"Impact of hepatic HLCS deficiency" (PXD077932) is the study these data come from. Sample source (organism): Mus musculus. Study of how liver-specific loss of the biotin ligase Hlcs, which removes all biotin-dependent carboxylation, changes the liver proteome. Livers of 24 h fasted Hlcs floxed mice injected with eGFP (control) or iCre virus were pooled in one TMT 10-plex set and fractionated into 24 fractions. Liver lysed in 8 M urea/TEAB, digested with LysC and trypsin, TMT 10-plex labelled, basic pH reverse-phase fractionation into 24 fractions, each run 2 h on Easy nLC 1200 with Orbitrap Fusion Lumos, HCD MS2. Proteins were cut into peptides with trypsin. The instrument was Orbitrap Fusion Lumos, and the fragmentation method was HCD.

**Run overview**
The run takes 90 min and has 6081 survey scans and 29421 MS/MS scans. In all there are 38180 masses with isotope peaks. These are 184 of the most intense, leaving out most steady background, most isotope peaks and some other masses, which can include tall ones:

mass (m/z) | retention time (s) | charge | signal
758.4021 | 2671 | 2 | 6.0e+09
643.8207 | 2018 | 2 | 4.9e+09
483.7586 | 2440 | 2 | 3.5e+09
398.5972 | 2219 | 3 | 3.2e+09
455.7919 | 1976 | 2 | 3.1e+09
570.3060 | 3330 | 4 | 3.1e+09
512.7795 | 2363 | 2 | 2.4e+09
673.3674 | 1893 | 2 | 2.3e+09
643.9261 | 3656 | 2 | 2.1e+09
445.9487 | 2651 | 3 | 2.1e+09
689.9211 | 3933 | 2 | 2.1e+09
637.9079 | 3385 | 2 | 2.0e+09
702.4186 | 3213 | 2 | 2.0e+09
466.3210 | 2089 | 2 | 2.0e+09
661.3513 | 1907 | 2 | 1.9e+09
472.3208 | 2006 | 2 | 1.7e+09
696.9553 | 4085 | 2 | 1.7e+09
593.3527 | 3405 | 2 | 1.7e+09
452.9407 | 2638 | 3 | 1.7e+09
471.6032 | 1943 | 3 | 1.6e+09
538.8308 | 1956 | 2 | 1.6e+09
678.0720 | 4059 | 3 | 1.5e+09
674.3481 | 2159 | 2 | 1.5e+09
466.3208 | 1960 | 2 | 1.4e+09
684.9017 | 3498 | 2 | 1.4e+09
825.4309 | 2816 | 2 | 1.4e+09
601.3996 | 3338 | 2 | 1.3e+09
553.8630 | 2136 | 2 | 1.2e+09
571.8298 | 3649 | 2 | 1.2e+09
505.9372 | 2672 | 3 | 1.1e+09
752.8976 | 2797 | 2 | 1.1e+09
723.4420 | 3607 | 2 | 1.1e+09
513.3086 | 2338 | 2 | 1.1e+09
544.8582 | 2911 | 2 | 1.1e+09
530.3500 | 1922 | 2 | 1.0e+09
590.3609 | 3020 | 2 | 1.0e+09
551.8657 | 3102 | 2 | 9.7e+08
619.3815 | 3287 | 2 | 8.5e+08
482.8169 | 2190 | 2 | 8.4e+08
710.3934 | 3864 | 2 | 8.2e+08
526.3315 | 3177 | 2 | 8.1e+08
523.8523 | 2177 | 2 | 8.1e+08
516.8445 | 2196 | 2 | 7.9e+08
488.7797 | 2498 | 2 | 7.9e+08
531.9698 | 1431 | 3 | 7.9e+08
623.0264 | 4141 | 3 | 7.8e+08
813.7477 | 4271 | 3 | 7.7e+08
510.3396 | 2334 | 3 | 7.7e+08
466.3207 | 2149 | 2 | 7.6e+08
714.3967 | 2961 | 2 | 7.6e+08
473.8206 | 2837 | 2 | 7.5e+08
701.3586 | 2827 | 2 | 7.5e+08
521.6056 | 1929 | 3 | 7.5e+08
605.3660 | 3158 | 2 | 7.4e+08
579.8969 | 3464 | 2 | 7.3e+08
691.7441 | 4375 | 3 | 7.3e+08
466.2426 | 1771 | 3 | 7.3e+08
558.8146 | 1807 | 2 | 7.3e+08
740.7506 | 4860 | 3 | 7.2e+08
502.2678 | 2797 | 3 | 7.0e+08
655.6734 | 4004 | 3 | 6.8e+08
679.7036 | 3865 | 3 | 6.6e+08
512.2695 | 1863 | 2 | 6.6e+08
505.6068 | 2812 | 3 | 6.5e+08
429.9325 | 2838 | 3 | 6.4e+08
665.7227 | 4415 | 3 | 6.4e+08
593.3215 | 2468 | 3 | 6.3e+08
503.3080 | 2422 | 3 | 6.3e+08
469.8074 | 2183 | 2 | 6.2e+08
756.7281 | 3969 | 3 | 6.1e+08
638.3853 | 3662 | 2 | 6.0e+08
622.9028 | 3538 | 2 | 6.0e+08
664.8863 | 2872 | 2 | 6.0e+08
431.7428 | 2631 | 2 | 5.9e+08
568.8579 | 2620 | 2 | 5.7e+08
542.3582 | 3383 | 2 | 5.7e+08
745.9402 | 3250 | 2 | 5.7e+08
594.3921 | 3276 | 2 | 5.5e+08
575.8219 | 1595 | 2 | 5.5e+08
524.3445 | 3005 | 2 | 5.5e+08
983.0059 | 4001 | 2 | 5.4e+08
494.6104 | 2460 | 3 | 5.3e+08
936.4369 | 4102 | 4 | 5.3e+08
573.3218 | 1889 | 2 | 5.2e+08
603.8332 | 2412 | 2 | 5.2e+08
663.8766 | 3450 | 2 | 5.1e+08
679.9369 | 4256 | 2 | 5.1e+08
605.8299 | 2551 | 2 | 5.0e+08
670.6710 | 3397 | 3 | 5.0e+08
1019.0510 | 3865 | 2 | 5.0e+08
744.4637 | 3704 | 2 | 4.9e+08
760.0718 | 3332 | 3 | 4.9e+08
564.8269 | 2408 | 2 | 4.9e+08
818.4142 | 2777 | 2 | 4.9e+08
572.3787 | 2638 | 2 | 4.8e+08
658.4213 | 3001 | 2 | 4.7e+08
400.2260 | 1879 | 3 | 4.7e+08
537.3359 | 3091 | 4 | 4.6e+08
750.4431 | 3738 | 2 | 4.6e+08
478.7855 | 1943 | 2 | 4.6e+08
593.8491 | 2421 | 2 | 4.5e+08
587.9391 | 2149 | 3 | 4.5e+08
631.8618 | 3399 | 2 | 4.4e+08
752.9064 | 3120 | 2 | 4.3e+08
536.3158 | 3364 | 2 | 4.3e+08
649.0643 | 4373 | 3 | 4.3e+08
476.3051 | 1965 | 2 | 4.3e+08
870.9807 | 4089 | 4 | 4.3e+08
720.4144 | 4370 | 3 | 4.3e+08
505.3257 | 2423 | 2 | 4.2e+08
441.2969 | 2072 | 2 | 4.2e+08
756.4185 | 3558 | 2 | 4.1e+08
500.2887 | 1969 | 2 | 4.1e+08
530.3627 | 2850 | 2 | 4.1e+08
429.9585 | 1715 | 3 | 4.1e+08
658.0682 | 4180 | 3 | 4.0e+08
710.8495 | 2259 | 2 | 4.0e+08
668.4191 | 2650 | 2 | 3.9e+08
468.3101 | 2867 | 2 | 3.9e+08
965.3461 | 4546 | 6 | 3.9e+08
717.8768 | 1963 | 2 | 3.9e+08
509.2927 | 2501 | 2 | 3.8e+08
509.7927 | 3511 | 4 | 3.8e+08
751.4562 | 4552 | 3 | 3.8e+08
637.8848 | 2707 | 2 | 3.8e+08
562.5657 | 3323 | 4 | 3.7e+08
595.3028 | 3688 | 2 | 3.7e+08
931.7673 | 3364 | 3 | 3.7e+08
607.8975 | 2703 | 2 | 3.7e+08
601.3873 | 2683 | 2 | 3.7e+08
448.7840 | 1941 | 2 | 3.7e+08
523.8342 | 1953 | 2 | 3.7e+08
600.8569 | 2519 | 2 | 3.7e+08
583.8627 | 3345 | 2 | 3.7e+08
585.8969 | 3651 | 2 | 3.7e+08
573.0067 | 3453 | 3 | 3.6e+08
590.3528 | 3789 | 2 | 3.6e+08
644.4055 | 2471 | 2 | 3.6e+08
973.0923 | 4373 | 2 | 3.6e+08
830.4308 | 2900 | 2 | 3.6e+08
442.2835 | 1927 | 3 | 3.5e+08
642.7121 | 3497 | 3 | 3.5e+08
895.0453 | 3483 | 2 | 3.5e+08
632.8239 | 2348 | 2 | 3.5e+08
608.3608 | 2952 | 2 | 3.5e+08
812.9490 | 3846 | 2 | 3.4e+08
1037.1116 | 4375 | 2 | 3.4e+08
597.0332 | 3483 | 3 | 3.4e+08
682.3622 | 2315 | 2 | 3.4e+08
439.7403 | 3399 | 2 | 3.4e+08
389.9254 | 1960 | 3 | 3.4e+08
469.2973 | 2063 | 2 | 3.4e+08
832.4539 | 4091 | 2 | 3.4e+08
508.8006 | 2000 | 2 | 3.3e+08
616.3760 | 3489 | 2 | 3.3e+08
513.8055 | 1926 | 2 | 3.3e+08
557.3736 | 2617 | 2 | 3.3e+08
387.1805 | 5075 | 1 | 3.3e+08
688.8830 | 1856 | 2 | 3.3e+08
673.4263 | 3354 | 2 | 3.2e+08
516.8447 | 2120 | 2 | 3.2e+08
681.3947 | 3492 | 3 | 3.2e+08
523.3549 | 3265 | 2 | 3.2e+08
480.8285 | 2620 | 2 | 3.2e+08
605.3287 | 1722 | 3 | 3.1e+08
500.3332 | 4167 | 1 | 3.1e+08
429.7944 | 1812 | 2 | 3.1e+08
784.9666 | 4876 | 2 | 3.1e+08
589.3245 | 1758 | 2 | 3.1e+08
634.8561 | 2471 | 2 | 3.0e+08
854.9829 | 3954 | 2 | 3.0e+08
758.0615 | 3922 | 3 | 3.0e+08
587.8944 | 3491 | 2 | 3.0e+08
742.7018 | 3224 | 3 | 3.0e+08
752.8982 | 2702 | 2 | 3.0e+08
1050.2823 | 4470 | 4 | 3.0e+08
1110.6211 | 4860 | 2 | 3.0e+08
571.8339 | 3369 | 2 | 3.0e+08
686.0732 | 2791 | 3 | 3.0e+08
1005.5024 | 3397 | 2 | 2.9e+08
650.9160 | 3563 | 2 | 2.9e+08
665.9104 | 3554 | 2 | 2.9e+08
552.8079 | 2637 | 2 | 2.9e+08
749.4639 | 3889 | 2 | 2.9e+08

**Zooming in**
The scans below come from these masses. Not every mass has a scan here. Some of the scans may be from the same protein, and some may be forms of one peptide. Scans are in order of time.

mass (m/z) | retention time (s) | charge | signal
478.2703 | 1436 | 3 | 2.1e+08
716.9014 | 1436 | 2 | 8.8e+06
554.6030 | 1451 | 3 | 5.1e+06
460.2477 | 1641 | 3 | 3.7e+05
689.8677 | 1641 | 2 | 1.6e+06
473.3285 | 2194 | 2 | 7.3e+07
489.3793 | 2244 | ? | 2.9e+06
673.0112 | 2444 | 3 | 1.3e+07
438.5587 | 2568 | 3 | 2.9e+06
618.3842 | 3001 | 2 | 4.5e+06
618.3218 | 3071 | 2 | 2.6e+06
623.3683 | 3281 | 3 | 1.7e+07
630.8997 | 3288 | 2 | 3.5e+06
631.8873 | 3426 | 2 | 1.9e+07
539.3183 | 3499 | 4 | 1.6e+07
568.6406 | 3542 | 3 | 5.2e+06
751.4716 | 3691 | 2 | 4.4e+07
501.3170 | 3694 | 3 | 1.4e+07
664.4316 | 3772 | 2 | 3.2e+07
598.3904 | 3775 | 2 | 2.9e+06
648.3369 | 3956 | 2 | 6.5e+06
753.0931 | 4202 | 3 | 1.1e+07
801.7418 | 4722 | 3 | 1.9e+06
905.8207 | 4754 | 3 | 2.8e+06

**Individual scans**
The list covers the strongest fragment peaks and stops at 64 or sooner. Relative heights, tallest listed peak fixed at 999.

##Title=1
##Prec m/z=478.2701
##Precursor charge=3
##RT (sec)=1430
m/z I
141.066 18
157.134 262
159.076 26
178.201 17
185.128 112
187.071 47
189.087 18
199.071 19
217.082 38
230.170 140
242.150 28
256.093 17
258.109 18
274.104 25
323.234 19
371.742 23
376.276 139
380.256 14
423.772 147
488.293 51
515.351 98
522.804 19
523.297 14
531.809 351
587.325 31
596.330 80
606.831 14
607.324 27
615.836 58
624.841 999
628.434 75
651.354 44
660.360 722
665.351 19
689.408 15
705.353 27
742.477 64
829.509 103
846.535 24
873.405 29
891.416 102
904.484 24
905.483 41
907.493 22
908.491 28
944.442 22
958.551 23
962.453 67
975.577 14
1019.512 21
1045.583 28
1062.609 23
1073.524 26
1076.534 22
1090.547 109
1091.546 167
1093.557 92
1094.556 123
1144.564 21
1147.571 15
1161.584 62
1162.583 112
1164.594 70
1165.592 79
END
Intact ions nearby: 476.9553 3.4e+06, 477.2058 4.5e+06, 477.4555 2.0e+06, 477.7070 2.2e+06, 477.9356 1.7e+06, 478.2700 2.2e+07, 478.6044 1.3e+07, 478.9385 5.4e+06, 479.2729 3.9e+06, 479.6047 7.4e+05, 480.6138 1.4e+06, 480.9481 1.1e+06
Sequences that fit:
* LAGESESNLRK[+229.1629] 0.99
Peak assignments: 157.134 = a2+; 159.076 = GE-CO internal; 185.128 = b2+; 187.071 = GE internal; 189.087 = ES-CO internal; 199.071 = ES-H2O internal; 217.082 = ES internal; 230.170 = tag ion; 242.150 = b3+; 256.093 = GES-H2O internal; 258.109 = AGE internal; 274.104 = GES internal; 323.234 = y3++; 371.742 = y4-NH3++; 376.276 = y1+; 380.256 = y4++; 423.772 = y5++; 488.293 = y6++; 515.351 = y2-NH3+; 522.804 = y7-H2O++; 523.297 = y7-NH3++; 531.809 = y7++; 587.325 = y8-H2O++; 596.330 = y8++; 615.836 = y9-H2O++; 624.841 = y9++; 628.434 = y3-NH3+; 651.354 = y10-H2O++; 660.360 = y10++; 742.477 = y4-NH3+; 829.509 = y5-NH3+; 846.535 = y5+; 958.551 = y6-NH3+; 975.577 = y6+; 1045.583 = y7-NH3+; 1062.609 = y7+

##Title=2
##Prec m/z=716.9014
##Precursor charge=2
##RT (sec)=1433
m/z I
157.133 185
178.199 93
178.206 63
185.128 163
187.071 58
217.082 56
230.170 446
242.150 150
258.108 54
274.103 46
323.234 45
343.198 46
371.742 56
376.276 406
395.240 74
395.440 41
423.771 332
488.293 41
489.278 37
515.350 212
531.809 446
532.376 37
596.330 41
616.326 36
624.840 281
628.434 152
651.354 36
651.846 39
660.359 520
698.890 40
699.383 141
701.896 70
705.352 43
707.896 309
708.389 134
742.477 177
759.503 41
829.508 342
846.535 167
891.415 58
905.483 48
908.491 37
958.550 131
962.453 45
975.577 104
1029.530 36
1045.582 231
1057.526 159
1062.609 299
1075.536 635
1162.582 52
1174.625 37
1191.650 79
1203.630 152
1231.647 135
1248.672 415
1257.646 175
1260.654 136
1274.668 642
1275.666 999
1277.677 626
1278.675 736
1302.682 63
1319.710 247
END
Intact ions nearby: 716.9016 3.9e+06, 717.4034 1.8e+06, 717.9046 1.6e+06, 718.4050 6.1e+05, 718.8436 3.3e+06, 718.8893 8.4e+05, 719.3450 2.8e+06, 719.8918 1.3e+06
The same neutral mass as scan 1, in a different charge state and at about the same time. The peaks in common include that scan's y5++, y6+, y6++, y7+, y7++, y8++, y9++ and y10++.
Sequences that fit:
* LAGESESNLRK[+229.1629] 0.99
Peak assignments: 157.133 = a2+; 185.128 = b2+; 187.071 = GE internal; 217.082 = ES internal; 230.170 = tag ion; 242.150 = b3+; 258.108 = AGE internal; 274.103 = GES internal; 376.276 = y1+; 423.771 = y5++; 488.293 = y6++; 515.350 = y2-NH3+; 531.809 = y7++; 532.376 = y2+; 596.330 = y8++; 616.326 = y9-NH3++; 624.840 = y9++; 628.434 = y3-NH3+; 651.354 = y10-H2O++; 651.846 = y10-NH3++; 660.359 = y10++; 707.896 = precursor-H2O++; 708.389 = precursor-NH3++; 742.477 = y4-NH3+; 759.503 = y4+; 829.508 = y5-NH3+; 846.535 = y5+; 958.550 = y6-NH3+; 975.577 = y6+; 1029.530 = a10+; 1045.582 = y7-NH3+; 1057.526 = b10+; 1062.609 = y7+; 1174.625 = y8-NH3+; 1191.650 = y8+; 1231.647 = y9-NH3+; 1248.672 = y9+; 1302.682 = y10-NH3+; 1319.710 = y10+

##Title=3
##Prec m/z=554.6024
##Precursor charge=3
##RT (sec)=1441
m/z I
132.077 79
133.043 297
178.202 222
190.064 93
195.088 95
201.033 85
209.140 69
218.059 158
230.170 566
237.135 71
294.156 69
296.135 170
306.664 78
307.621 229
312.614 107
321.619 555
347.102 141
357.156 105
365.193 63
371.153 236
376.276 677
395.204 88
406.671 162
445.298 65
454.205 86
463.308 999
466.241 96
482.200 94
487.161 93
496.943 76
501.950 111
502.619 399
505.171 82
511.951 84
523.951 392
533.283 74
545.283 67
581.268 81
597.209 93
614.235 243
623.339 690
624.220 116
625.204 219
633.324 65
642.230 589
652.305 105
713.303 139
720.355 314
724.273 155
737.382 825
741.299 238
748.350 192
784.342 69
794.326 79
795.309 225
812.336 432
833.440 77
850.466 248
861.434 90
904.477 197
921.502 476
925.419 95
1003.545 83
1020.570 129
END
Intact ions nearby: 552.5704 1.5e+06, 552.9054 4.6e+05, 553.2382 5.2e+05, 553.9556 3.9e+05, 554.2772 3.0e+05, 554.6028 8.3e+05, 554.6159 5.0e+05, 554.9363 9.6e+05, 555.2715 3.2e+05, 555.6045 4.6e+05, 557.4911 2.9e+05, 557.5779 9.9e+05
Sequences that fit:
* C[+57.0215]GETGHVAINC[+57.0215]SK[+229.1629] 0.99
Peak assignments: 133.043 = a1+; 190.064 = a2+; 195.088 = GH internal; 209.140 = HV-CO internal; 218.059 = b2+; 230.170 = tag ion; 237.135 = HV internal; 294.156 = GHV internal; 296.135 = TGH internal; 312.614 = b6-H2O++; 321.619 = b6++; 347.102 = b3+; 365.193 = GHVA internal; 371.153 = b7++; 376.276 = y1+; 395.204 = TGHV internal; 406.671 = b8++; 445.298 = y2-H2O+; 454.205 = b9-H2O++; 463.308 = y2+; 487.161 = b5-H2O+; 505.171 = b5+; 614.235 = a6+; 623.339 = y3+; 624.220 = b6-H2O+; 642.230 = b6+; 713.303 = a7+; 720.355 = y4-NH3+; 737.382 = y4+; 741.299 = b7+; 784.342 = a8+; 794.326 = b8-H2O+; 812.336 = b8+; 833.440 = y5-NH3+; 850.466 = y5+; 904.477 = y6-NH3+; 921.502 = y6+; 925.419 = b9+; 1003.545 = y7-NH3+; 1020.570 = y7+

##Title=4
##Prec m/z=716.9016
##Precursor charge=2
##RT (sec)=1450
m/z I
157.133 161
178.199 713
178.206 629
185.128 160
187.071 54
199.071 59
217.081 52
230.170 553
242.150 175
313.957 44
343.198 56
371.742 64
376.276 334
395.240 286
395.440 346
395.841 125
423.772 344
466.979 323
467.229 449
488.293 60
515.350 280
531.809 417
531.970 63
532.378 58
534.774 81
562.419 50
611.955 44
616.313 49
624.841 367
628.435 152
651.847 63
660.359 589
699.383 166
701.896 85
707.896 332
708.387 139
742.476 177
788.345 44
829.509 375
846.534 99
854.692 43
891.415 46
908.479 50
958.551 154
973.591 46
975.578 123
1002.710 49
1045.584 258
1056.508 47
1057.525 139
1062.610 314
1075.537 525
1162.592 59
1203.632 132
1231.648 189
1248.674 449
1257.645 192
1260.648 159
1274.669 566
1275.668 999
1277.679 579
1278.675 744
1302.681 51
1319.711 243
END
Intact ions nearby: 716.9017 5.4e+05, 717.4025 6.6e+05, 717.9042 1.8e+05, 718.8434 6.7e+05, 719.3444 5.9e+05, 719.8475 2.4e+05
Same neutral mass as scan 1, in a different charge state and at about the same time. The peaks in common include scan 1's y5+, y5++, y6+, y6++, y7+, y7++, y9++ and y10++.
Sequences that fit:
* LAGESESNLRK[+229.1629] 0.99
Peak assignments: 157.133 = a2+; 185.128 = b2+; 187.071 = GE internal; 199.071 = ES-H2O internal; 217.081 = ES internal; 230.170 = tag ion; 242.150 = b3+; 376.276 = y1+; 423.772 = y5++; 488.293 = y6++; 515.350 = y2-NH3+; 531.809 = y7++; 532.378 = y2+; 624.841 = y9++; 628.435 = y3-NH3+; 651.847 = y10-NH3++; 660.359 = y10++; 707.896 = precursor-H2O++; 708.387 = precursor-NH3++; 742.476 = y4-NH3+; 788.345 = b8+; 829.509 = y5-NH3+; 846.534 = y5+; 958.551 = y6-NH3+; 975.578 = y6+; 1045.584 = y7-NH3+; 1057.525 = b10+; 1062.610 = y7+; 1231.648 = y9-NH3+; 1248.674 = y9+; 1302.681 = y10-NH3+; 1319.711 = y10+

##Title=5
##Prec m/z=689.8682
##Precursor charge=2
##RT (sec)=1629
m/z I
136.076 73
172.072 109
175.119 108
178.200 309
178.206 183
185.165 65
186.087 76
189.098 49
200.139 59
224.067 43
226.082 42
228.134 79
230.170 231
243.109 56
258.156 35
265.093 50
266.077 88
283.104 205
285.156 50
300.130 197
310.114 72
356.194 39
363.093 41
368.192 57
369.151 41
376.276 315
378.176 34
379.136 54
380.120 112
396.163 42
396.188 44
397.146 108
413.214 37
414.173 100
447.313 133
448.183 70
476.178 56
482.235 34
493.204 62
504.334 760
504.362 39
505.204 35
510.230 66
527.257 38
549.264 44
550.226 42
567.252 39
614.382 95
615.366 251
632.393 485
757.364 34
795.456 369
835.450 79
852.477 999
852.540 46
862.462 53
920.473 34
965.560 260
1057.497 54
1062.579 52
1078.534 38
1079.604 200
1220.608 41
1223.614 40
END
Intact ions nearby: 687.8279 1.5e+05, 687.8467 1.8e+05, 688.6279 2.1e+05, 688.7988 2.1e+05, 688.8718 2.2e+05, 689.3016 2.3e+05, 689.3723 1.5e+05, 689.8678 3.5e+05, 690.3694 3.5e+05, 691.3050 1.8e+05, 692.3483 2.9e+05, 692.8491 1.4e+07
Sequences that fit:
* NGQNLGYQGAK[+229.1629] 0.99
Peak assignments: 136.076 = immonium Y; 172.072 = b2+; 186.087 = GQ internal; 200.139 = NL-CO internal; 228.134 = NL internal; 230.170 = tag ion; 243.109 = QN internal; 283.104 = b3-NH3+; 285.156 = NLG internal; 300.130 = b3+; 356.194 = QNL internal; 376.276 = y1+; 396.163 = b4-H2O+; 397.146 = b4-NH3+; 413.214 = GQNL internal; 414.173 = b4+; 447.313 = y2+; 504.334 = y3+; 510.230 = b5-NH3+; 527.257 = b5+; 567.252 = b6-NH3+; 614.382 = y4-H2O+; 615.366 = y4-NH3+; 632.393 = y4+; 795.456 = y5+; 835.450 = y6-NH3+; 852.477 = y6+; 965.560 = y7+; 1062.579 = y8-NH3+; 1079.604 = y8+

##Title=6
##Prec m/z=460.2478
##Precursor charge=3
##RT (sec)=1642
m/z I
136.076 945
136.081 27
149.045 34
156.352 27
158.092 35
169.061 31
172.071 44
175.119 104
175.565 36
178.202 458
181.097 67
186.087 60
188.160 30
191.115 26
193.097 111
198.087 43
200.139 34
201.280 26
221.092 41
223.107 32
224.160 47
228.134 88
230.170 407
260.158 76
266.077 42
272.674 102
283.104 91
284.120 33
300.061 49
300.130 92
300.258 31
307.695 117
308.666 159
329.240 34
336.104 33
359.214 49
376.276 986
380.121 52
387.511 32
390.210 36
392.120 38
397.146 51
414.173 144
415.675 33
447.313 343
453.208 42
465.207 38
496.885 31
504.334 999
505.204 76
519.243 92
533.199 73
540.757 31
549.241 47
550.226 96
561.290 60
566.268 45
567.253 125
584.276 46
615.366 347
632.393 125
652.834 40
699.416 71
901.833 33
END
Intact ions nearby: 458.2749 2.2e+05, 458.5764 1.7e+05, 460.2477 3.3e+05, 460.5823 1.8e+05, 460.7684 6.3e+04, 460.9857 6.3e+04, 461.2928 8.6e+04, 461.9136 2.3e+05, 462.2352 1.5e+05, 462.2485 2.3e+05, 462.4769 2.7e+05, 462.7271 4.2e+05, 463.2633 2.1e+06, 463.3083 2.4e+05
The same neutral mass as scan 5, in a different charge state and at about the same time. Shared peaks include scan 5's b2+, b3+, b4+, y1+, y2+, y3+ and y4+.
Sequences that fit:
* NGQNLGYQGAK[+229.1629] 0.99
Peak assignments: 136.076 = immonium Y; 158.092 = GQ-CO internal; 172.071 = b2+; 186.087 = GQ internal; 193.097 = GY-CO internal; 200.139 = NL-CO internal; 221.092 = GY internal; 224.160 = y2++; 228.134 = NL internal; 230.170 = tag ion; 283.104 = b3-NH3+; 300.130 = b3+; 376.276 = y1+; 397.146 = b4-NH3+; 414.173 = b4+; 447.313 = y2+; 504.334 = y3+; 566.268 = b6-H2O+; 567.253 = b6-NH3+; 584.276 = b6+; 615.366 = y4-NH3+; 632.393 = y4+

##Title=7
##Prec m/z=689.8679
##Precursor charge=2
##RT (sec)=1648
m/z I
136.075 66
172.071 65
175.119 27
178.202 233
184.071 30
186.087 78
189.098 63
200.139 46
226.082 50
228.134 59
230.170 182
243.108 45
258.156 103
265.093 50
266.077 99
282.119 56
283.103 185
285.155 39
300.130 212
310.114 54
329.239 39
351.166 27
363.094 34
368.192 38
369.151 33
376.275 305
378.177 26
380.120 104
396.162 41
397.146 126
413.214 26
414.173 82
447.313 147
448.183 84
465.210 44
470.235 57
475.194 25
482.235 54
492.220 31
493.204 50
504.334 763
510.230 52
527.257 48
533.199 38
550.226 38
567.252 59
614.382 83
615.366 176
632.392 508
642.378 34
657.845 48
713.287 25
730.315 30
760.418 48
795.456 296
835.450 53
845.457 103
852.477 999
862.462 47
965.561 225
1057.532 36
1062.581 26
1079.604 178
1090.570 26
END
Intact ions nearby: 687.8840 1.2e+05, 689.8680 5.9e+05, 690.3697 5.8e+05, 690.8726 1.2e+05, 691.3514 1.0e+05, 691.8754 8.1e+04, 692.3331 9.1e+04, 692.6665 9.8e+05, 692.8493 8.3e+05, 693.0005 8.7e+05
Same neutral mass as scan 6, at another charge and at about the same time. Recurring here: scan 6's b2+, b3+, b4+, y1+, y2+, y3+ and y4+.
Sequences that fit:
* NGQNLGYQGAK[+229.1629] 0.99
Peak assignments: 136.075 = immonium Y; 172.071 = b2+; 186.087 = GQ internal; 200.139 = NL-CO internal; 228.134 = NL internal; 230.170 = tag ion; 243.108 = QN internal; 282.119 = b3-H2O+; 283.103 = b3-NH3+; 285.155 = NLG internal; 300.130 = b3+; 376.275 = y1+; 396.162 = b4-H2O+; 397.146 = b4-NH3+; 413.214 = GQNL internal; 414.173 = b4+; 447.313 = y2+; 504.334 = y3+; 510.230 = b5-NH3+; 527.257 = b5+; 567.252 = b6-NH3+; 614.382 = y4-H2O+; 615.366 = y4-NH3+; 632.392 = y4+; 730.315 = b7-NH3+; 795.456 = y5+; 835.450 = y6-NH3+; 852.477 = y6+; 965.561 = y7+; 1062.581 = y8-NH3+; 1079.604 = y8+

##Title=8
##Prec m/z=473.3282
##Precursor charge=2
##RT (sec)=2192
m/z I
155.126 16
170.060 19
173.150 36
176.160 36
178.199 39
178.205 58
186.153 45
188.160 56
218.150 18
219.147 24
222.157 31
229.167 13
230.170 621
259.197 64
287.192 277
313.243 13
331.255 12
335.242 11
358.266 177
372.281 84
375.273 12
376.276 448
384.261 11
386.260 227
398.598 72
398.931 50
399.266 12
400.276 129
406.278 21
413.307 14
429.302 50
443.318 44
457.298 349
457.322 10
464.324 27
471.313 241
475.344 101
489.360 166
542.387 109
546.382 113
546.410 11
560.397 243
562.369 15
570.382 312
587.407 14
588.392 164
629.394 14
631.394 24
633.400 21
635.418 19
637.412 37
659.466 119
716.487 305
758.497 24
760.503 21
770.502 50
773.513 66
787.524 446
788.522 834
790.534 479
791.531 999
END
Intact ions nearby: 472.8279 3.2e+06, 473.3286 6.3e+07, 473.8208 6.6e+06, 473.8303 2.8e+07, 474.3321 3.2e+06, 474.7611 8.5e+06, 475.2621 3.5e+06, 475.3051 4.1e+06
Sequences that fit: unidentified

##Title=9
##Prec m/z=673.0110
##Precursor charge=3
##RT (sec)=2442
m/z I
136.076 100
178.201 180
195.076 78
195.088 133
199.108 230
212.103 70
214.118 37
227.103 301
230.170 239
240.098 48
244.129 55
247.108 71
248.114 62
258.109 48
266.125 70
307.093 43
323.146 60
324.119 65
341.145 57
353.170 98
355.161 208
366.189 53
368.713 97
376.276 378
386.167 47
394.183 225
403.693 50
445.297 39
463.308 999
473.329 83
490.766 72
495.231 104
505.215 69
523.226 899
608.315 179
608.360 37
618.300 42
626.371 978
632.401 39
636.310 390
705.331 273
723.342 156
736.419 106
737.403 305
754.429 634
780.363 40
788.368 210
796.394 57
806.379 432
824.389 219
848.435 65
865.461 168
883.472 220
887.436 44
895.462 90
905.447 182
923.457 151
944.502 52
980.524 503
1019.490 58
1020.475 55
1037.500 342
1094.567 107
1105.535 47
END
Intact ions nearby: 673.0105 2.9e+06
Sequences that fit:
* HGAGAEISTVNPEQYSK[+229.1629] 0.99
Peak assignments: 136.076 = immonium Y; 195.088 = b2+; 199.108 = PE-CO internal; 212.103 = NP internal; 214.118 = VN internal; 227.103 = PE internal; 230.170 = tag ion; 240.098 = EQ-H2O internal; 248.114 = b3-H2O+; 258.109 = EQ internal; 266.125 = b3+; 323.146 = b4+; 341.145 = NPE internal; 353.170 = b8-H2O++; 355.161 = PEQ internal; 366.189 = a5+; 368.713 = y4-H2O++; 376.276 = y1+; 394.183 = b5+; 403.693 = b9-H2O++; 445.297 = y2-H2O+; 463.308 = y2+; 490.766 = y6++; 495.231 = a6+; 505.215 = b6-H2O+; 523.226 = b6+; 608.315 = a7+; 608.360 = y3-H2O+; 618.300 = b7-H2O+; 626.371 = y3+; 636.310 = b7+; 705.331 = b8-H2O+; 723.342 = b8+; 736.419 = y4-H2O+; 737.403 = y4-NH3+; 754.429 = y4+; 796.394 = a9+; 806.379 = b9-H2O+; 824.389 = b9+; 865.461 = y5-H2O+; 883.472 = y5+; 895.462 = a10+; 905.447 = b10-H2O+; 923.457 = b10+; 980.524 = y6+; 1019.490 = b11-H2O+; 1020.475 = b11-NH3+; 1037.500 = b11+; 1094.567 = y7+

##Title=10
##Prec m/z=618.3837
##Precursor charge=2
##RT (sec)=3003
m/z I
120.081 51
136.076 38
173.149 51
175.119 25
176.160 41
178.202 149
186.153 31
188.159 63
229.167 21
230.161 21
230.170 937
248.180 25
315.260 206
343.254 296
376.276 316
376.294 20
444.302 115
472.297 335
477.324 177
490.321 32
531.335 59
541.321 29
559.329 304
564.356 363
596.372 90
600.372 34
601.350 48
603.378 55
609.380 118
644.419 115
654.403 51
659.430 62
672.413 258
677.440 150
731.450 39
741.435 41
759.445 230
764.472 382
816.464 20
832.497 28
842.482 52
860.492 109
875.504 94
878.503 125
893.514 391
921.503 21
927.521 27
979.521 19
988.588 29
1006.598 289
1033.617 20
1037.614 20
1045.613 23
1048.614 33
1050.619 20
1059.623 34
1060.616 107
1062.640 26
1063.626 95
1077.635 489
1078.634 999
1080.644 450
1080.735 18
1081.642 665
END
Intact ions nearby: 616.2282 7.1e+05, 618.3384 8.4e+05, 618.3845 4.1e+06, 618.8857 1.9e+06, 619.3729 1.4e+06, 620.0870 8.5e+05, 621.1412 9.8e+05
Sequences that fit:
* [+229.1629]-LESLSTK[+229.1629] 0.99
Peak assignments: 230.170 = tag ion; 315.260 = a1+; 343.254 = b1+; 376.276 = y1+; 444.302 = a2+; 472.297 = b2+; 477.324 = y2+; 531.335 = a3+; 541.321 = b3-H2O+; 559.329 = b3+; 564.356 = y3+; 609.380 = precursor-H2O++; 644.419 = a4+; 654.403 = b4-H2O+; 659.430 = y4-H2O+; 672.413 = b4+; 677.440 = y4+; 731.450 = a5+; 741.435 = b5-H2O+; 759.445 = b5+; 764.472 = y5+; 832.497 = a6+; 842.482 = b6-H2O+; 860.492 = b6+; 875.504 = y6-H2O+; 893.514 = y6+

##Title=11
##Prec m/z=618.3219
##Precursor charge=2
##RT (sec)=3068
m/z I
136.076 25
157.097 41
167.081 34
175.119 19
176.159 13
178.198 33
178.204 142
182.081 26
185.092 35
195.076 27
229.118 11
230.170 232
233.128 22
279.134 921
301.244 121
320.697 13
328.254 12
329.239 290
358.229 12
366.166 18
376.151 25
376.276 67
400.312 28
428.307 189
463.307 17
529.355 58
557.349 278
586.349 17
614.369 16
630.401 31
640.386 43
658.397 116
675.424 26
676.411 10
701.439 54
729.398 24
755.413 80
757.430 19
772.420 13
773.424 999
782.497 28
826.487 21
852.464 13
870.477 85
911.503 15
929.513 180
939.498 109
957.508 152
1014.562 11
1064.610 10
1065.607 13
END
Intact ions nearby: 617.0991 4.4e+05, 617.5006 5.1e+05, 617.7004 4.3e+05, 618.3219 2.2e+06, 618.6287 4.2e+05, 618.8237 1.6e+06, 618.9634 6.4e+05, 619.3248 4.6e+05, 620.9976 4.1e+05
Sequences that fit:
* [+229.1629]-VVETDPSPY 0.99
Peak assignments: 136.076 = immonium Y; 157.097 = PS-CO internal; 167.081 = PS-H2O internal; 182.081 = y1+; 185.092 = PS internal; 229.118 = VE internal; 230.170 = tag ion; 279.134 = y2+; 301.244 = a1+; 329.239 = b1+; 366.166 = y3+; 400.312 = a2+; 428.307 = b2+; 529.355 = a3+; 557.349 = b3+; 630.401 = a4+; 640.386 = b4-H2O+; 658.397 = b4+; 755.413 = b5-H2O+; 773.424 = b5+; 852.464 = b6-H2O+; 870.477 = b6+; 929.513 = a7+; 939.498 = b7-H2O+; 957.508 = b7+

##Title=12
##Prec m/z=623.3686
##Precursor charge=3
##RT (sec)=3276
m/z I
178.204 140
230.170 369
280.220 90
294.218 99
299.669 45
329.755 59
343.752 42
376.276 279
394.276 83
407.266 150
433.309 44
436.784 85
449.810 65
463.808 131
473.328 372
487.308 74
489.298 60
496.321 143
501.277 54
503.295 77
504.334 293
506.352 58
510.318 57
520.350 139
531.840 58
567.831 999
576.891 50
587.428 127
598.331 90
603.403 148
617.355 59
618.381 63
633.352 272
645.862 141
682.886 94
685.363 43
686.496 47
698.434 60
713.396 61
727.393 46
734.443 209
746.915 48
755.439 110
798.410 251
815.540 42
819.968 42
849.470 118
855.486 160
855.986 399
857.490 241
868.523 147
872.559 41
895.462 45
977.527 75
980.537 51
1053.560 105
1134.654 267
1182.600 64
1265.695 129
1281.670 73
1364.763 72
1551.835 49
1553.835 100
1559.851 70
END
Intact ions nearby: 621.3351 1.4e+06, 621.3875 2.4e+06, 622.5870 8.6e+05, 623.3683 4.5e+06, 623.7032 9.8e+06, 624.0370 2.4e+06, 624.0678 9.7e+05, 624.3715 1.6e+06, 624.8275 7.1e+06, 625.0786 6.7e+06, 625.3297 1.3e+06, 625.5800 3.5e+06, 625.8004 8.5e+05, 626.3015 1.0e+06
Sequences that fit:
* [+229.1629]-K[+229.1629]VEGFDMVQK[+229.1629] 0.99
Peak assignments: 230.170 = tag ion; 294.218 = b1++; 343.752 = b2++; 376.276 = y1+; 436.784 = b4++; 487.308 = y2-NH3+; 504.334 = y2+; 510.318 = b5++; 567.831 = b6++; 587.428 = b1+; 603.403 = y3+; 633.352 = b7++; 682.886 = b8++; 686.496 = b2+; 734.443 = y4+; 746.915 = b9++; 815.540 = b3+; 849.470 = y5+; 872.559 = b4+; 1053.560 = y7+; 1134.654 = b6+; 1182.600 = y8+; 1265.695 = b7+; 1281.670 = y9+; 1364.763 = b8+

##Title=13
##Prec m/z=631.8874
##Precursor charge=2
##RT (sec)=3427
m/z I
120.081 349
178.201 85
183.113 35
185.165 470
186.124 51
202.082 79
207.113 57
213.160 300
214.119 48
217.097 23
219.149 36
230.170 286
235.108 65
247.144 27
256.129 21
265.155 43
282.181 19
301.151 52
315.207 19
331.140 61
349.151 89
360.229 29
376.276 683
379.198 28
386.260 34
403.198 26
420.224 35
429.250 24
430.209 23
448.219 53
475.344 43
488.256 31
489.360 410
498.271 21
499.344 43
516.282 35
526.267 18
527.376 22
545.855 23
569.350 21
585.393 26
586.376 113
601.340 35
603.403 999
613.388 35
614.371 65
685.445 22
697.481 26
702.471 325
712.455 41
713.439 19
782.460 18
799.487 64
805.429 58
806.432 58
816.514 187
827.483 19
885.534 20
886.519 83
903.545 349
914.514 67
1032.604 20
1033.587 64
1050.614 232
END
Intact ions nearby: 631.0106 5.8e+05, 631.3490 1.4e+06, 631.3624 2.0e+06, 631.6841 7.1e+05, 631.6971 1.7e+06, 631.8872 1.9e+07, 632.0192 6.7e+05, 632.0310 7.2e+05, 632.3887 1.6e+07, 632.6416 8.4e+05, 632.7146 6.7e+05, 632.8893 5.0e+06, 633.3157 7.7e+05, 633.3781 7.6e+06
Sequences that fit:
* LVFSNVNLK[+229.1629] 0.99
Peak assignments: 120.081 = immonium F; 185.165 = a2+; 186.124 = NV-CO internal; 202.082 = SN internal; 207.113 = FS-CO internal; 213.160 = b2+; 214.119 = NV internal; 217.097 = FS-H2O internal; 219.149 = VF-CO internal; 230.170 = tag ion; 235.108 = FS internal; 247.144 = VF internal; 301.151 = SNV internal; 331.140 = FSN-H2O internal; 349.151 = FSN internal; 360.229 = b3+; 376.276 = y1+; 429.250 = b4-H2O+; 448.219 = VFSN internal; 489.360 = y2+; 585.393 = y3-H2O+; 586.376 = y3-NH3+; 603.403 = y3+; 685.445 = y4-NH3+; 702.471 = y4+; 799.487 = y5-NH3+; 816.514 = y5+; 885.534 = y6-H2O+; 886.519 = y6-NH3+; 903.545 = y6+; 1032.604 = y7-H2O+; 1033.587 = y7-NH3+; 1050.614 = y7+

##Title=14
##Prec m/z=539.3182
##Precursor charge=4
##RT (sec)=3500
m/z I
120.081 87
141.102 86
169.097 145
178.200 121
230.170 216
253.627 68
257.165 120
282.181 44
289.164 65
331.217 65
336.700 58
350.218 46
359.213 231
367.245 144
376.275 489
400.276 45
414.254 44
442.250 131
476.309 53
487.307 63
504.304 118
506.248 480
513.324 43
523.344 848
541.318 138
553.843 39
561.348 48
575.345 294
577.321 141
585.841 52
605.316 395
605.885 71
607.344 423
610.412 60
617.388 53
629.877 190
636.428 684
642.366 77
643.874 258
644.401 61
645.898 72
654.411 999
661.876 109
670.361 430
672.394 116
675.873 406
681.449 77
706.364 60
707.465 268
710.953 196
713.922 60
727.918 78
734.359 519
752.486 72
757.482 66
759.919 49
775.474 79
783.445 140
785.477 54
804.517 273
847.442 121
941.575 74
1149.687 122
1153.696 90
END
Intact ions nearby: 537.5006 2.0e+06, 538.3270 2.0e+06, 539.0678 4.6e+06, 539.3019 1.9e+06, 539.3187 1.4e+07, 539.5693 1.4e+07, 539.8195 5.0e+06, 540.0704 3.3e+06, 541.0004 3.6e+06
Sequences that fit:
* [+229.1629]-EM[+15.9949]VELPLRHPALFK[+229.1629] 0.99
Peak assignments: 120.081 = immonium F; 141.102 = PA-CO internal; 169.097 = PA internal; 230.170 = tag ion; 282.181 = PAL internal; 331.217 = a1+; 359.213 = b1+; 367.245 = PLR internal; 376.275 = y1+; 442.250 = b2-CH4SO+; 504.304 = PLRH internal; 506.248 = b2+; 523.344 = y2+; 541.318 = b3-CH4SO+; 577.321 = a3+; 605.316 = b3+; 605.885 = y8++; 607.344 = b8++; 636.428 = y3+; 645.898 = y9-NH3++; 654.411 = y9++; 670.361 = b4-CH4SO+; 672.394 = PLRHPA internal; 675.873 = b9++; 706.364 = a4+; 707.465 = y4+; 710.953 = y10++; 734.359 = b4+; 759.919 = b11++; 775.474 = y11++; 783.445 = b5-CH4SO+; 804.517 = y5+; 847.442 = b5+; 941.575 = y6+; 1149.687 = b8-CH4SO+

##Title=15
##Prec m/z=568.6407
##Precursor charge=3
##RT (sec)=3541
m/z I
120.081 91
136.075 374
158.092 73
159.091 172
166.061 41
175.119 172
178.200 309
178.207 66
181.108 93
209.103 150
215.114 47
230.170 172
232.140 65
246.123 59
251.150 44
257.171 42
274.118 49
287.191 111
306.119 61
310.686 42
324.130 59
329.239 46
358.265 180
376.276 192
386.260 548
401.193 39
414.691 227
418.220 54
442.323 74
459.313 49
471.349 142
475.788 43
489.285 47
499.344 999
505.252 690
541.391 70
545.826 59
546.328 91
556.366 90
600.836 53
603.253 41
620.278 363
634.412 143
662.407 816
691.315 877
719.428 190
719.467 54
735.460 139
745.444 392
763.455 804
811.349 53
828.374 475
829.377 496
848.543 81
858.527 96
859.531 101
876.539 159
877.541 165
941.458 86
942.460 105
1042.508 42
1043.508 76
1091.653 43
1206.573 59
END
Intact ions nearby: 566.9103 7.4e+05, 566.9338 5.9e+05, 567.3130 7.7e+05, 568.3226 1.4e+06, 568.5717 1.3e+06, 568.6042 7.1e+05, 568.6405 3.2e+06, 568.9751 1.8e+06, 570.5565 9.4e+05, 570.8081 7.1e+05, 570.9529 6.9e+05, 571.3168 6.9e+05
Sequences that fit:
* [+229.1629]-GVLYTIHADSWGR 0.99
Peak assignments: 136.075 = immonium Y; 158.092 = y1-NH3+; 159.091 = immonium W; 175.119 = y1+; 181.108 = HA-CO internal; 209.103 = HA internal; 215.114 = y2-NH3+; 230.170 = tag ion; 232.140 = y2+; 246.123 = SW-CO internal; 251.150 = IH internal; 274.118 = SW internal; 287.191 = b1+; 324.130 = HAD internal; 358.265 = a2+; 386.260 = b2+; 401.193 = y3-NH3+; 414.691 = y7++; 418.220 = y3+; 471.349 = a3+; 499.344 = b3+; 505.252 = y4+; 603.253 = y5-NH3+; 620.278 = y5+; 634.412 = a4+; 662.407 = b4+; 691.315 = y6+; 735.460 = a5+; 745.444 = b5-H2O+; 763.455 = b5+; 811.349 = y7-NH3+; 828.374 = y7+; 829.377 = y7+ M+1; 848.543 = a6+; 858.527 = b6-H2O+; 859.531 = b6-H2O+ M+1; 876.539 = b6+; 877.541 = b6+ M+1; 941.458 = y8+; 1042.508 = y9+

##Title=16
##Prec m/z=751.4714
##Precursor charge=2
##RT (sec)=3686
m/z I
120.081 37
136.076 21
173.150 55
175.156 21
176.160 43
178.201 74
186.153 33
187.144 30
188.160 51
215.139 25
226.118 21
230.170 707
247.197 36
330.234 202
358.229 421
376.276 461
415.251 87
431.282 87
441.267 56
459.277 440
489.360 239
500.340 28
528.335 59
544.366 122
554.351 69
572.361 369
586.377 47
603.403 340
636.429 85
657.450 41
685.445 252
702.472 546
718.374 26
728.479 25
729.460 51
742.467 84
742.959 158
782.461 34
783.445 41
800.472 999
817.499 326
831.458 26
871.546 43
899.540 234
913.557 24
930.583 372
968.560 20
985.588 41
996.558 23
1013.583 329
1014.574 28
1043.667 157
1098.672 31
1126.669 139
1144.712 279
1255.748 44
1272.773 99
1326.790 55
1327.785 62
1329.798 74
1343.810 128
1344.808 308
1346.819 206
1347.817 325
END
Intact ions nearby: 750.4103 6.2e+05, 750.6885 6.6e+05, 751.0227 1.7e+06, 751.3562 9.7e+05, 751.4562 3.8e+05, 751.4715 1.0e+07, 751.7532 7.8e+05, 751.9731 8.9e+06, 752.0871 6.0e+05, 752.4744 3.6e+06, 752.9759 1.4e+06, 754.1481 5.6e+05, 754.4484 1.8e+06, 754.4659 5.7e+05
Sequences that fit:
* [+229.1629]-QTILDVNLK[+229.1629] 0.99
Peak assignments: 187.144 = TI-CO internal; 215.139 = TI internal; 230.170 = tag ion; 330.234 = a1+; 358.229 = b1+; 376.276 = y1+; 431.282 = a2+; 441.267 = b2-H2O+; 459.277 = b2+; 489.360 = y2+; 544.366 = a3+; 554.351 = b3-H2O+; 572.361 = b3+; 586.377 = y3-NH3+; 603.403 = y3+; 657.450 = a4+; 685.445 = b4+; 702.472 = y4+; 742.467 = precursor-H2O++; 742.959 = precursor-NH3++; 782.461 = b5-H2O+; 783.445 = b5-NH3+; 800.472 = b5+; 817.499 = y5+; 871.546 = a6+; 899.540 = b6+; 913.557 = y6-NH3+; 930.583 = y6+; 985.588 = a7+; 996.558 = b7-NH3+; 1013.583 = b7+; 1043.667 = y7+; 1098.672 = a8+; 1126.669 = b8+; 1144.712 = y8+

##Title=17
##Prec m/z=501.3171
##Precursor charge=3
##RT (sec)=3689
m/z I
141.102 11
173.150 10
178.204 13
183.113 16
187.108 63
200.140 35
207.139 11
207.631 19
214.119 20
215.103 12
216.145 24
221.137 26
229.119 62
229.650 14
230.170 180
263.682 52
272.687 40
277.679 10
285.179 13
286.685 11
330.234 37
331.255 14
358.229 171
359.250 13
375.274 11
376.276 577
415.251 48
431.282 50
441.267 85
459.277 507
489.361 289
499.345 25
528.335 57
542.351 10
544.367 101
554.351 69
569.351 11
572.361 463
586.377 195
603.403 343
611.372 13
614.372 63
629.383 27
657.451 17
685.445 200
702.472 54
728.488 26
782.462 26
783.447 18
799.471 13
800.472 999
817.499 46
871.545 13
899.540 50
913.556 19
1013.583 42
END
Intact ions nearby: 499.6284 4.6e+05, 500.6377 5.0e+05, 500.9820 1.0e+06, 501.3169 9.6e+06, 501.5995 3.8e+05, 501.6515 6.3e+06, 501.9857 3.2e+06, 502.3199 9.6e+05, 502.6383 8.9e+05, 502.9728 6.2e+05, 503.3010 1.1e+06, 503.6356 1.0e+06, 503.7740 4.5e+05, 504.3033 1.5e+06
Same neutral mass as scan 16, at another charge and at about the same time. Shared peaks include scan 16's b5+, b6+, b7+, y1+, y2+, y3+, y4+ and y5+.
Sequences that fit:
* [+229.1629]-QTILDVNLK[+229.1629] 0.99
Peak assignments: 187.108 = DV-CO internal; 214.119 = VN internal; 215.103 = DV internal; 229.119 = LD internal; 230.170 = tag ion; 330.234 = a1+; 358.229 = b1+; 359.250 = y1-NH3+; 376.276 = y1+; 431.282 = a2+; 441.267 = b2-H2O+; 459.277 = b2+; 489.361 = y2+; 544.367 = a3+; 554.351 = b3-H2O+; 572.361 = b3+; 586.377 = y3-NH3+; 603.403 = y3+; 657.451 = a4+; 685.445 = b4+; 702.472 = y4+; 782.462 = b5-H2O+; 783.447 = b5-NH3+; 800.472 = b5+; 817.499 = y5+; 871.545 = a6+; 899.540 = b6+; 913.556 = y6-NH3+; 1013.583 = b7+

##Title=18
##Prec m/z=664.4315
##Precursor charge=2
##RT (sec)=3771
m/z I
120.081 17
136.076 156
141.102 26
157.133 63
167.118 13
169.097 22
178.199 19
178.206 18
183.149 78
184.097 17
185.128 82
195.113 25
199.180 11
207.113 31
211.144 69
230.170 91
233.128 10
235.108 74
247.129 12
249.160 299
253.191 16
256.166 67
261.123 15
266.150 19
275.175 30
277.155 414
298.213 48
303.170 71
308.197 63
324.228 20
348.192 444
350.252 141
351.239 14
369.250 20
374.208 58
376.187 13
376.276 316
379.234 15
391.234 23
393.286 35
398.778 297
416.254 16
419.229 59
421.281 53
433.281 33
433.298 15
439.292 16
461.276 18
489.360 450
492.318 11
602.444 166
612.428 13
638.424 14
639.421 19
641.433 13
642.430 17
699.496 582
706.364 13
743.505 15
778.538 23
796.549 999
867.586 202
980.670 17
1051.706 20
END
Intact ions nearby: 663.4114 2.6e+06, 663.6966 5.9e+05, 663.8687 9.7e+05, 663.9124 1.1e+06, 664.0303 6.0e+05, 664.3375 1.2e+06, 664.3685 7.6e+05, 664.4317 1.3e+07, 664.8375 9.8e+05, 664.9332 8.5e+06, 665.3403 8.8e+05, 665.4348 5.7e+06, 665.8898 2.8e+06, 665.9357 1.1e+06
Sequences that fit:
* YLAIAPPIIK[+229.1629] 0.99
Peak assignments: 136.076 = immonium Y; 141.102 = AP-CO internal; 157.133 = LA-CO internal; 167.118 = PP-CO internal; 169.097 = AP internal; 183.149 = PI-CO internal; 185.128 = LA internal; 195.113 = PP internal; 211.144 = PI internal; 230.170 = tag ion; 249.160 = a2+; 256.166 = AIA internal; 266.150 = APP internal; 277.155 = b2+; 298.213 = LAI internal; 308.197 = PPI internal; 324.228 = PII internal; 348.192 = b3+; 369.250 = LAIA internal; 376.276 = y1+; 379.234 = IAPP internal; 398.778 = y5++; 421.281 = PPII internal; 433.281 = a4+; 461.276 = b4+; 489.360 = y2+; 602.444 = y3+; 699.496 = y4+; 796.549 = y5+; 867.586 = y6+; 980.670 = y7+; 1051.706 = y8+

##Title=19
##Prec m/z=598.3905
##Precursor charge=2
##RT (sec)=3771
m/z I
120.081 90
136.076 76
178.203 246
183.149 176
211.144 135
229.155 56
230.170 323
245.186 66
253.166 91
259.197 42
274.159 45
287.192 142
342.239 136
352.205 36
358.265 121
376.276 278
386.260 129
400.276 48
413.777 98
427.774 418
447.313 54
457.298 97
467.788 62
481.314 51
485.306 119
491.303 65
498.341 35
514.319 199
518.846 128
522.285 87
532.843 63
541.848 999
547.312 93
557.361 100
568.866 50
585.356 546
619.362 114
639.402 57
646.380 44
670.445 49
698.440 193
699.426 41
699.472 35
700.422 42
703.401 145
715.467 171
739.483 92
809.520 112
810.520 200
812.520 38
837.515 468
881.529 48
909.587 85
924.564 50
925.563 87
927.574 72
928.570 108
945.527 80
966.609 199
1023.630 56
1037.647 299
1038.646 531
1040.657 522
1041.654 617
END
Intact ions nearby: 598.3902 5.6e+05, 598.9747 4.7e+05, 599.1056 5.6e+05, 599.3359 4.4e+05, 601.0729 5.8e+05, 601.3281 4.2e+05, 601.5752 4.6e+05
Sequences that fit:
* [+229.1629]-GVAGALRPLL 0.99
Peak assignments: 230.170 = tag ion; 245.186 = y2+; 259.197 = a1+; 287.192 = b1+; 342.239 = y3+; 358.265 = a2+; 386.260 = b2+; 427.774 = b7++; 457.298 = b3+; 467.788 = b8-NH3++; 481.314 = y4-NH3+; 498.341 = y4+; 514.319 = b4+; 532.843 = b9++; 557.361 = a5+; 585.356 = b5+; 670.445 = a6+; 698.440 = b6+; 739.483 = y7+; 810.520 = y8+; 837.515 = b7-NH3+; 909.587 = y9+

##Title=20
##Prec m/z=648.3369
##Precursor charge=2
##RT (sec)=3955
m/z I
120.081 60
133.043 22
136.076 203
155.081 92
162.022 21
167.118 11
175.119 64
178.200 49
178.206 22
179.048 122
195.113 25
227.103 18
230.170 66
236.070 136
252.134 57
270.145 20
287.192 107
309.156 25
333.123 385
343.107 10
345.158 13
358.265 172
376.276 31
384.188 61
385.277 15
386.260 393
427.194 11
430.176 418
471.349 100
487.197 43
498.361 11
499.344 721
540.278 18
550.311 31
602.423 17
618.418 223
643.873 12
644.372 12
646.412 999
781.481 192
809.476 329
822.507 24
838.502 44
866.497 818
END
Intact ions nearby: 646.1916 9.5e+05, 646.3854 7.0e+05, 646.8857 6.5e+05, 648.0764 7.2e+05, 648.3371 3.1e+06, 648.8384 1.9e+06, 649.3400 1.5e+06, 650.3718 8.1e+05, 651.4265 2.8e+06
Sequences that fit:
* [+229.1629]-GVLFYGPPGC[+57.0215] 0.99
Peak assignments: 120.081 = immonium F; 133.043 = immonium C(cam); 136.076 = immonium Y; 155.081 = GP internal; 167.118 = PP-CO internal; 179.048 = y1+; 195.113 = PP internal; 230.170 = tag ion; 236.070 = y2+; 252.134 = GPP internal; 287.192 = b1+; 309.156 = GPPG internal; 333.123 = y3+; 358.265 = a2+; 386.260 = b2+; 430.176 = y4+; 471.349 = a3+; 487.197 = y5+; 499.344 = b3+; 618.418 = a4+; 646.412 = b4+; 781.481 = a5+; 809.476 = b5+; 838.502 = a6+; 866.497 = b6+

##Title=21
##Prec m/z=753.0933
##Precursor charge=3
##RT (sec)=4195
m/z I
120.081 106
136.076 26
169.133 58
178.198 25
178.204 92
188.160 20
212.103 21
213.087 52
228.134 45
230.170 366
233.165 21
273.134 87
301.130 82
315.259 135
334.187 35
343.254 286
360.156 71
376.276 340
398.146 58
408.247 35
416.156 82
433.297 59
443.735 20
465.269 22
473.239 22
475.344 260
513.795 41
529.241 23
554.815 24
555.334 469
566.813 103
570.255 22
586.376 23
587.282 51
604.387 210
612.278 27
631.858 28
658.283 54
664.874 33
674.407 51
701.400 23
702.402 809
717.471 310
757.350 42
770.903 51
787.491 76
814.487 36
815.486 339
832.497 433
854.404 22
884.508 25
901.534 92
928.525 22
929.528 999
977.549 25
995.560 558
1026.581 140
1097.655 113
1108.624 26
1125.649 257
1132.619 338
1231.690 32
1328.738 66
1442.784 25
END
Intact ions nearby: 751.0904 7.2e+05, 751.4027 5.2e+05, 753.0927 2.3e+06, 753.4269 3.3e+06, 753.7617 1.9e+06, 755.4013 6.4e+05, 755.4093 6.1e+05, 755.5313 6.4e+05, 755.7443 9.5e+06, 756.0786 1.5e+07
Sequences that fit:
* [+229.1629]-LPDFINPVHYDLEVK[+229.1629] 0.99
Peak assignments: 120.081 = immonium F; 136.076 = immonium Y; 212.103 = NP internal; 213.087 = PD internal; 228.134 = IN internal; 230.170 = tag ion; 273.134 = HY-CO internal; 301.130 = HY internal; 315.259 = a1+; 334.187 = PVH internal; 343.254 = b1+; 360.156 = PDF internal; 376.276 = y1+; 416.156 = HYD internal; 473.239 = PDFI internal; 475.344 = y2+; 529.241 = HYDL internal; 555.334 = b3+; 566.813 = y7++; 586.376 = y3-H2O+; 587.282 = PDFIN internal; 604.387 = y3+; 612.278 = PVHYD internal; 631.858 = b9++; 664.874 = y9++; 674.407 = a4+; 702.402 = b4+; 717.471 = y4+; 770.903 = b11++; 787.491 = a5+; 814.487 = y5-H2O+; 815.486 = b5+; 832.497 = y5+; 901.534 = a6+; 929.528 = b6+; 977.549 = y6-H2O+; 995.560 = y6+; 1026.581 = b7+; 1097.655 = a8+; 1108.624 = b8-NH3+; 1125.649 = b8+; 1132.619 = y7+; 1231.690 = y8+; 1328.738 = y9+; 1442.784 = y10+

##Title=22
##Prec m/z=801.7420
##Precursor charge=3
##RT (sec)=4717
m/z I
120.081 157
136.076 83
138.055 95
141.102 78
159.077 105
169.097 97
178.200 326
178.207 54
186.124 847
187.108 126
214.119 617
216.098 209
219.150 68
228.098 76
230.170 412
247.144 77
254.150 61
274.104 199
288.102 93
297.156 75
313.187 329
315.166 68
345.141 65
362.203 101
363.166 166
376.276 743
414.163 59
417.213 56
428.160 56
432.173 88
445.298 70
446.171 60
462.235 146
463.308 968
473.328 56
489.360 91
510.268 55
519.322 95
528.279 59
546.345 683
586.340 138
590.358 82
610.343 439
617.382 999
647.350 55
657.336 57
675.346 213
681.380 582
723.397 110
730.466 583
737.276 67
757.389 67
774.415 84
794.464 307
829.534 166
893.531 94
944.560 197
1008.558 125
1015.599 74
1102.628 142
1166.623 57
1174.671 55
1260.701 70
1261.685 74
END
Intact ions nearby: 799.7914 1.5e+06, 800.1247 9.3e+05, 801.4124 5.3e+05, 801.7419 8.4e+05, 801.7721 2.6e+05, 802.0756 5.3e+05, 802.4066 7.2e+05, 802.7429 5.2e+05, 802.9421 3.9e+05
Sequences that fit:
* NVVSQFVSSMSASADVLAM[+15.9949]SK[+229.1629] 0.99
Peak assignments: 120.081 = immonium F; 159.077 = SA internal; 169.097 = VS-H2O internal; 186.124 = a2+; 187.108 = VS internal; 214.119 = b2+; 216.098 = SQ internal; 219.150 = FV-CO internal; 230.170 = tag ion; 247.144 = FV internal; 274.104 = SAD internal; 297.156 = VSQ-H2O internal; 313.187 = b3+; 315.166 = VSQ internal; 345.141 = ASAD internal; 363.166 = SQF internal; 376.276 = y1+; 445.298 = y2-H2O+; 462.235 = VSQF internal; 463.308 = y2+; 510.268 = b5-H2O+; 528.279 = b5+; 546.345 = y3-CH4SO+; 610.343 = y3+; 617.382 = y4-CH4SO+; 647.350 = a6+; 657.336 = b6-H2O+; 675.346 = b6+; 681.380 = y4+; 730.466 = y5-CH4SO+; 757.389 = b7-NH3+; 774.415 = b7+; 794.464 = y5+; 829.534 = y6-CH4SO+; 893.531 = y6+; 944.560 = y7-CH4SO+; 1008.558 = y7+; 1015.599 = y8-CH4SO+; 1102.628 = y9-CH4SO+; 1166.623 = y9+; 1260.701 = y11-CH4SO+

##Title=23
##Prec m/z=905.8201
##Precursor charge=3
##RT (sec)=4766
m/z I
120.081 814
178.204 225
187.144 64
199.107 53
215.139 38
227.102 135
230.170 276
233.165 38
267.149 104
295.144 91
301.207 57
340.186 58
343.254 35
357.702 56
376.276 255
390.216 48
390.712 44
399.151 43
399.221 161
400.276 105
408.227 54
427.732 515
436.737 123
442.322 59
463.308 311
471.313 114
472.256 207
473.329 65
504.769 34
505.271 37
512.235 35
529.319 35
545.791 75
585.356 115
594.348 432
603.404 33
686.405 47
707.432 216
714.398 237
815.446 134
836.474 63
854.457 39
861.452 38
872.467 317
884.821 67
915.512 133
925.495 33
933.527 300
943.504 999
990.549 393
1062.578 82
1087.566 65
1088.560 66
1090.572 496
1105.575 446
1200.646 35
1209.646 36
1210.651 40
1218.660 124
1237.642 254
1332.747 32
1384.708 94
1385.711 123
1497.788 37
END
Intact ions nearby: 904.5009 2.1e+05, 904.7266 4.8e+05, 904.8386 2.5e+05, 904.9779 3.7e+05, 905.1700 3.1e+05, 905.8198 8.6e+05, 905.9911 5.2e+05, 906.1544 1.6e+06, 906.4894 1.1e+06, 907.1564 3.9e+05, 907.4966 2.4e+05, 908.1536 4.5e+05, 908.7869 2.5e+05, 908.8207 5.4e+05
Sequences that fit:
* [+229.1629]-AVANETGAFFFLIN[+0.9840]GPEIMSK[+229.1629] 0.99
Peak assignments: 120.081 = immonium F; 199.107 = PE-CO internal; 227.102 = PE internal; 230.170 = tag ion; 267.149 = FF-CO internal; 295.144 = FF internal; 301.207 = b1+; 340.186 = PEI internal; 376.276 = y1+; 399.151 = N[+0.9840]GPE internal; 399.221 = LIN[+0.9840]G internal; 400.276 = b2+; 408.227 = FFL internal; 463.308 = y2+; 471.313 = b3+; 585.356 = b4+; 594.348 = y3+; 686.405 = a5+; 707.432 = y4+; 714.398 = b5+; 815.446 = b6+; 836.474 = y5+; 854.457 = b7-H2O+; 872.467 = b7+; 915.512 = y6-H2O+; 925.495 = b8-H2O+; 933.527 = y6+; 943.504 = b8+; 990.549 = y7+; 1062.578 = a9+; 1087.566 = y8-H2O+; 1088.560 = y8-H2O+ M+1; 1090.572 = b9+; 1105.575 = y8+; 1200.646 = y9-H2O+; 1209.646 = a10+; 1210.651 = a10+ M+1; 1218.660 = y9+; 1237.642 = b10+; 1384.708 = b11+; 1385.711 = b11+ M+1; 1497.788 = b12+

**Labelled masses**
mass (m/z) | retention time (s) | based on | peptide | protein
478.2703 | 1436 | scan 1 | LAGESESNLRK[+229.1629] | Vcp
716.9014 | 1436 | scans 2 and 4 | LAGESESNLRK[+229.1629] | Vcp
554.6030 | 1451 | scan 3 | C[+57.0215]GETGHVAINC[+57.0215]SK[+229.1629] | Cnbp
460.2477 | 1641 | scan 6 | NGQNLGYQGAK[+229.1629] | Pgghg
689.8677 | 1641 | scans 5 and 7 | NGQNLGYQGAK[+229.1629] | Pgghg
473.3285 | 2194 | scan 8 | unknown | -
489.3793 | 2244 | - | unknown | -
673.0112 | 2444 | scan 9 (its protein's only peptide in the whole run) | HGAGAEISTVNPEQYSK[+229.1629] | Pip4k2a (or a close relative) (rests on one peptide)
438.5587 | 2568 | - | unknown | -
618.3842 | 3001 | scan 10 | [+229.1629]-LESLSTK[+229.1629] | Plin2
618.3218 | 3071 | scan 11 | [+229.1629]-VVETDPSPY | Vcp
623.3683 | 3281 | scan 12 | [+229.1629]-K[+229.1629]VEGFDMVQK[+229.1629] | Plin2
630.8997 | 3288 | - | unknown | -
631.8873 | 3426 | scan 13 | LVFSNVNLK[+229.1629] | Ddb1
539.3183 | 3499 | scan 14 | [+229.1629]-EM[+15.9949]VELPLRHPALFK[+229.1629] | Vcp
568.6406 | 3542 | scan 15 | [+229.1629]-GVLYTIHADSWGR | Pgghg
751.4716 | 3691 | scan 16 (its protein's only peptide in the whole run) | [+229.1629]-QTILDVNLK[+229.1629] | Hsd3b3 (or a close relative) (rests on one peptide)
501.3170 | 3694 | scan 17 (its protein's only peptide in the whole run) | [+229.1629]-QTILDVNLK[+229.1629] | Hsd3b3 (or a close relative) (rests on one peptide)
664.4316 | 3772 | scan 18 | YLAIAPPIIK[+229.1629] | Ddb1
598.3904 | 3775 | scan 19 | [+229.1629]-GVAGALRPLL | Uqcrfs1
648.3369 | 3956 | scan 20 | [+229.1629]-GVLFYGPPGC[+57.0215] | Vcp
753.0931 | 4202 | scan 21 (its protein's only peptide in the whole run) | [+229.1629]-LPDFINPVHYDLEVK[+229.1629] | Enpep (rests on one peptide)
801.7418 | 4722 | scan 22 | NVVSQFVSSMSASADVLAM[+15.9949]SK[+229.1629] | Uqcrfs1
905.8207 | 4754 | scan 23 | [+229.1629]-AVANETGAFFFLIN[+0.9840]GPEIMSK[+229.1629] | Vcp

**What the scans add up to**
- Scans 1, 2, 4, 11, 14, 20 and 23: 5 peptides of Transitional endoplasmic reticulum ATPase (Vcp, Q01853). These scans cover residues 165-173, 218-231, 257-288 and 513-522 of its 806 residues.
- Scans 5, 6, 7 and 15: 2 peptides of Protein-glucosylgalactosylhydroxylysine glucosidase (Pgghg, Q8BP56). These scans cover residues 224-236 and 334-344 of its 690 residues.
- Scans 10 and 12: 2 peptides of Perilipin-2 (Plin2, P43883). These scans cover residues 202-211 and 218-224 of its 425 residues.
- Scans 13 and 18: 2 peptides of DNA damage-binding protein 1 (Ddb1, Q3U1J4). These scans cover residues 245-254 and 666-674 of its 1140 residues.
- Scans 19 and 22: 2 peptides of Cytochrome b-c1 complex subunit Rieske, mitochondrial (Uqcrfs1, Q9CR68). These scans cover residues 21-30 and 131-151 of its 274 residues.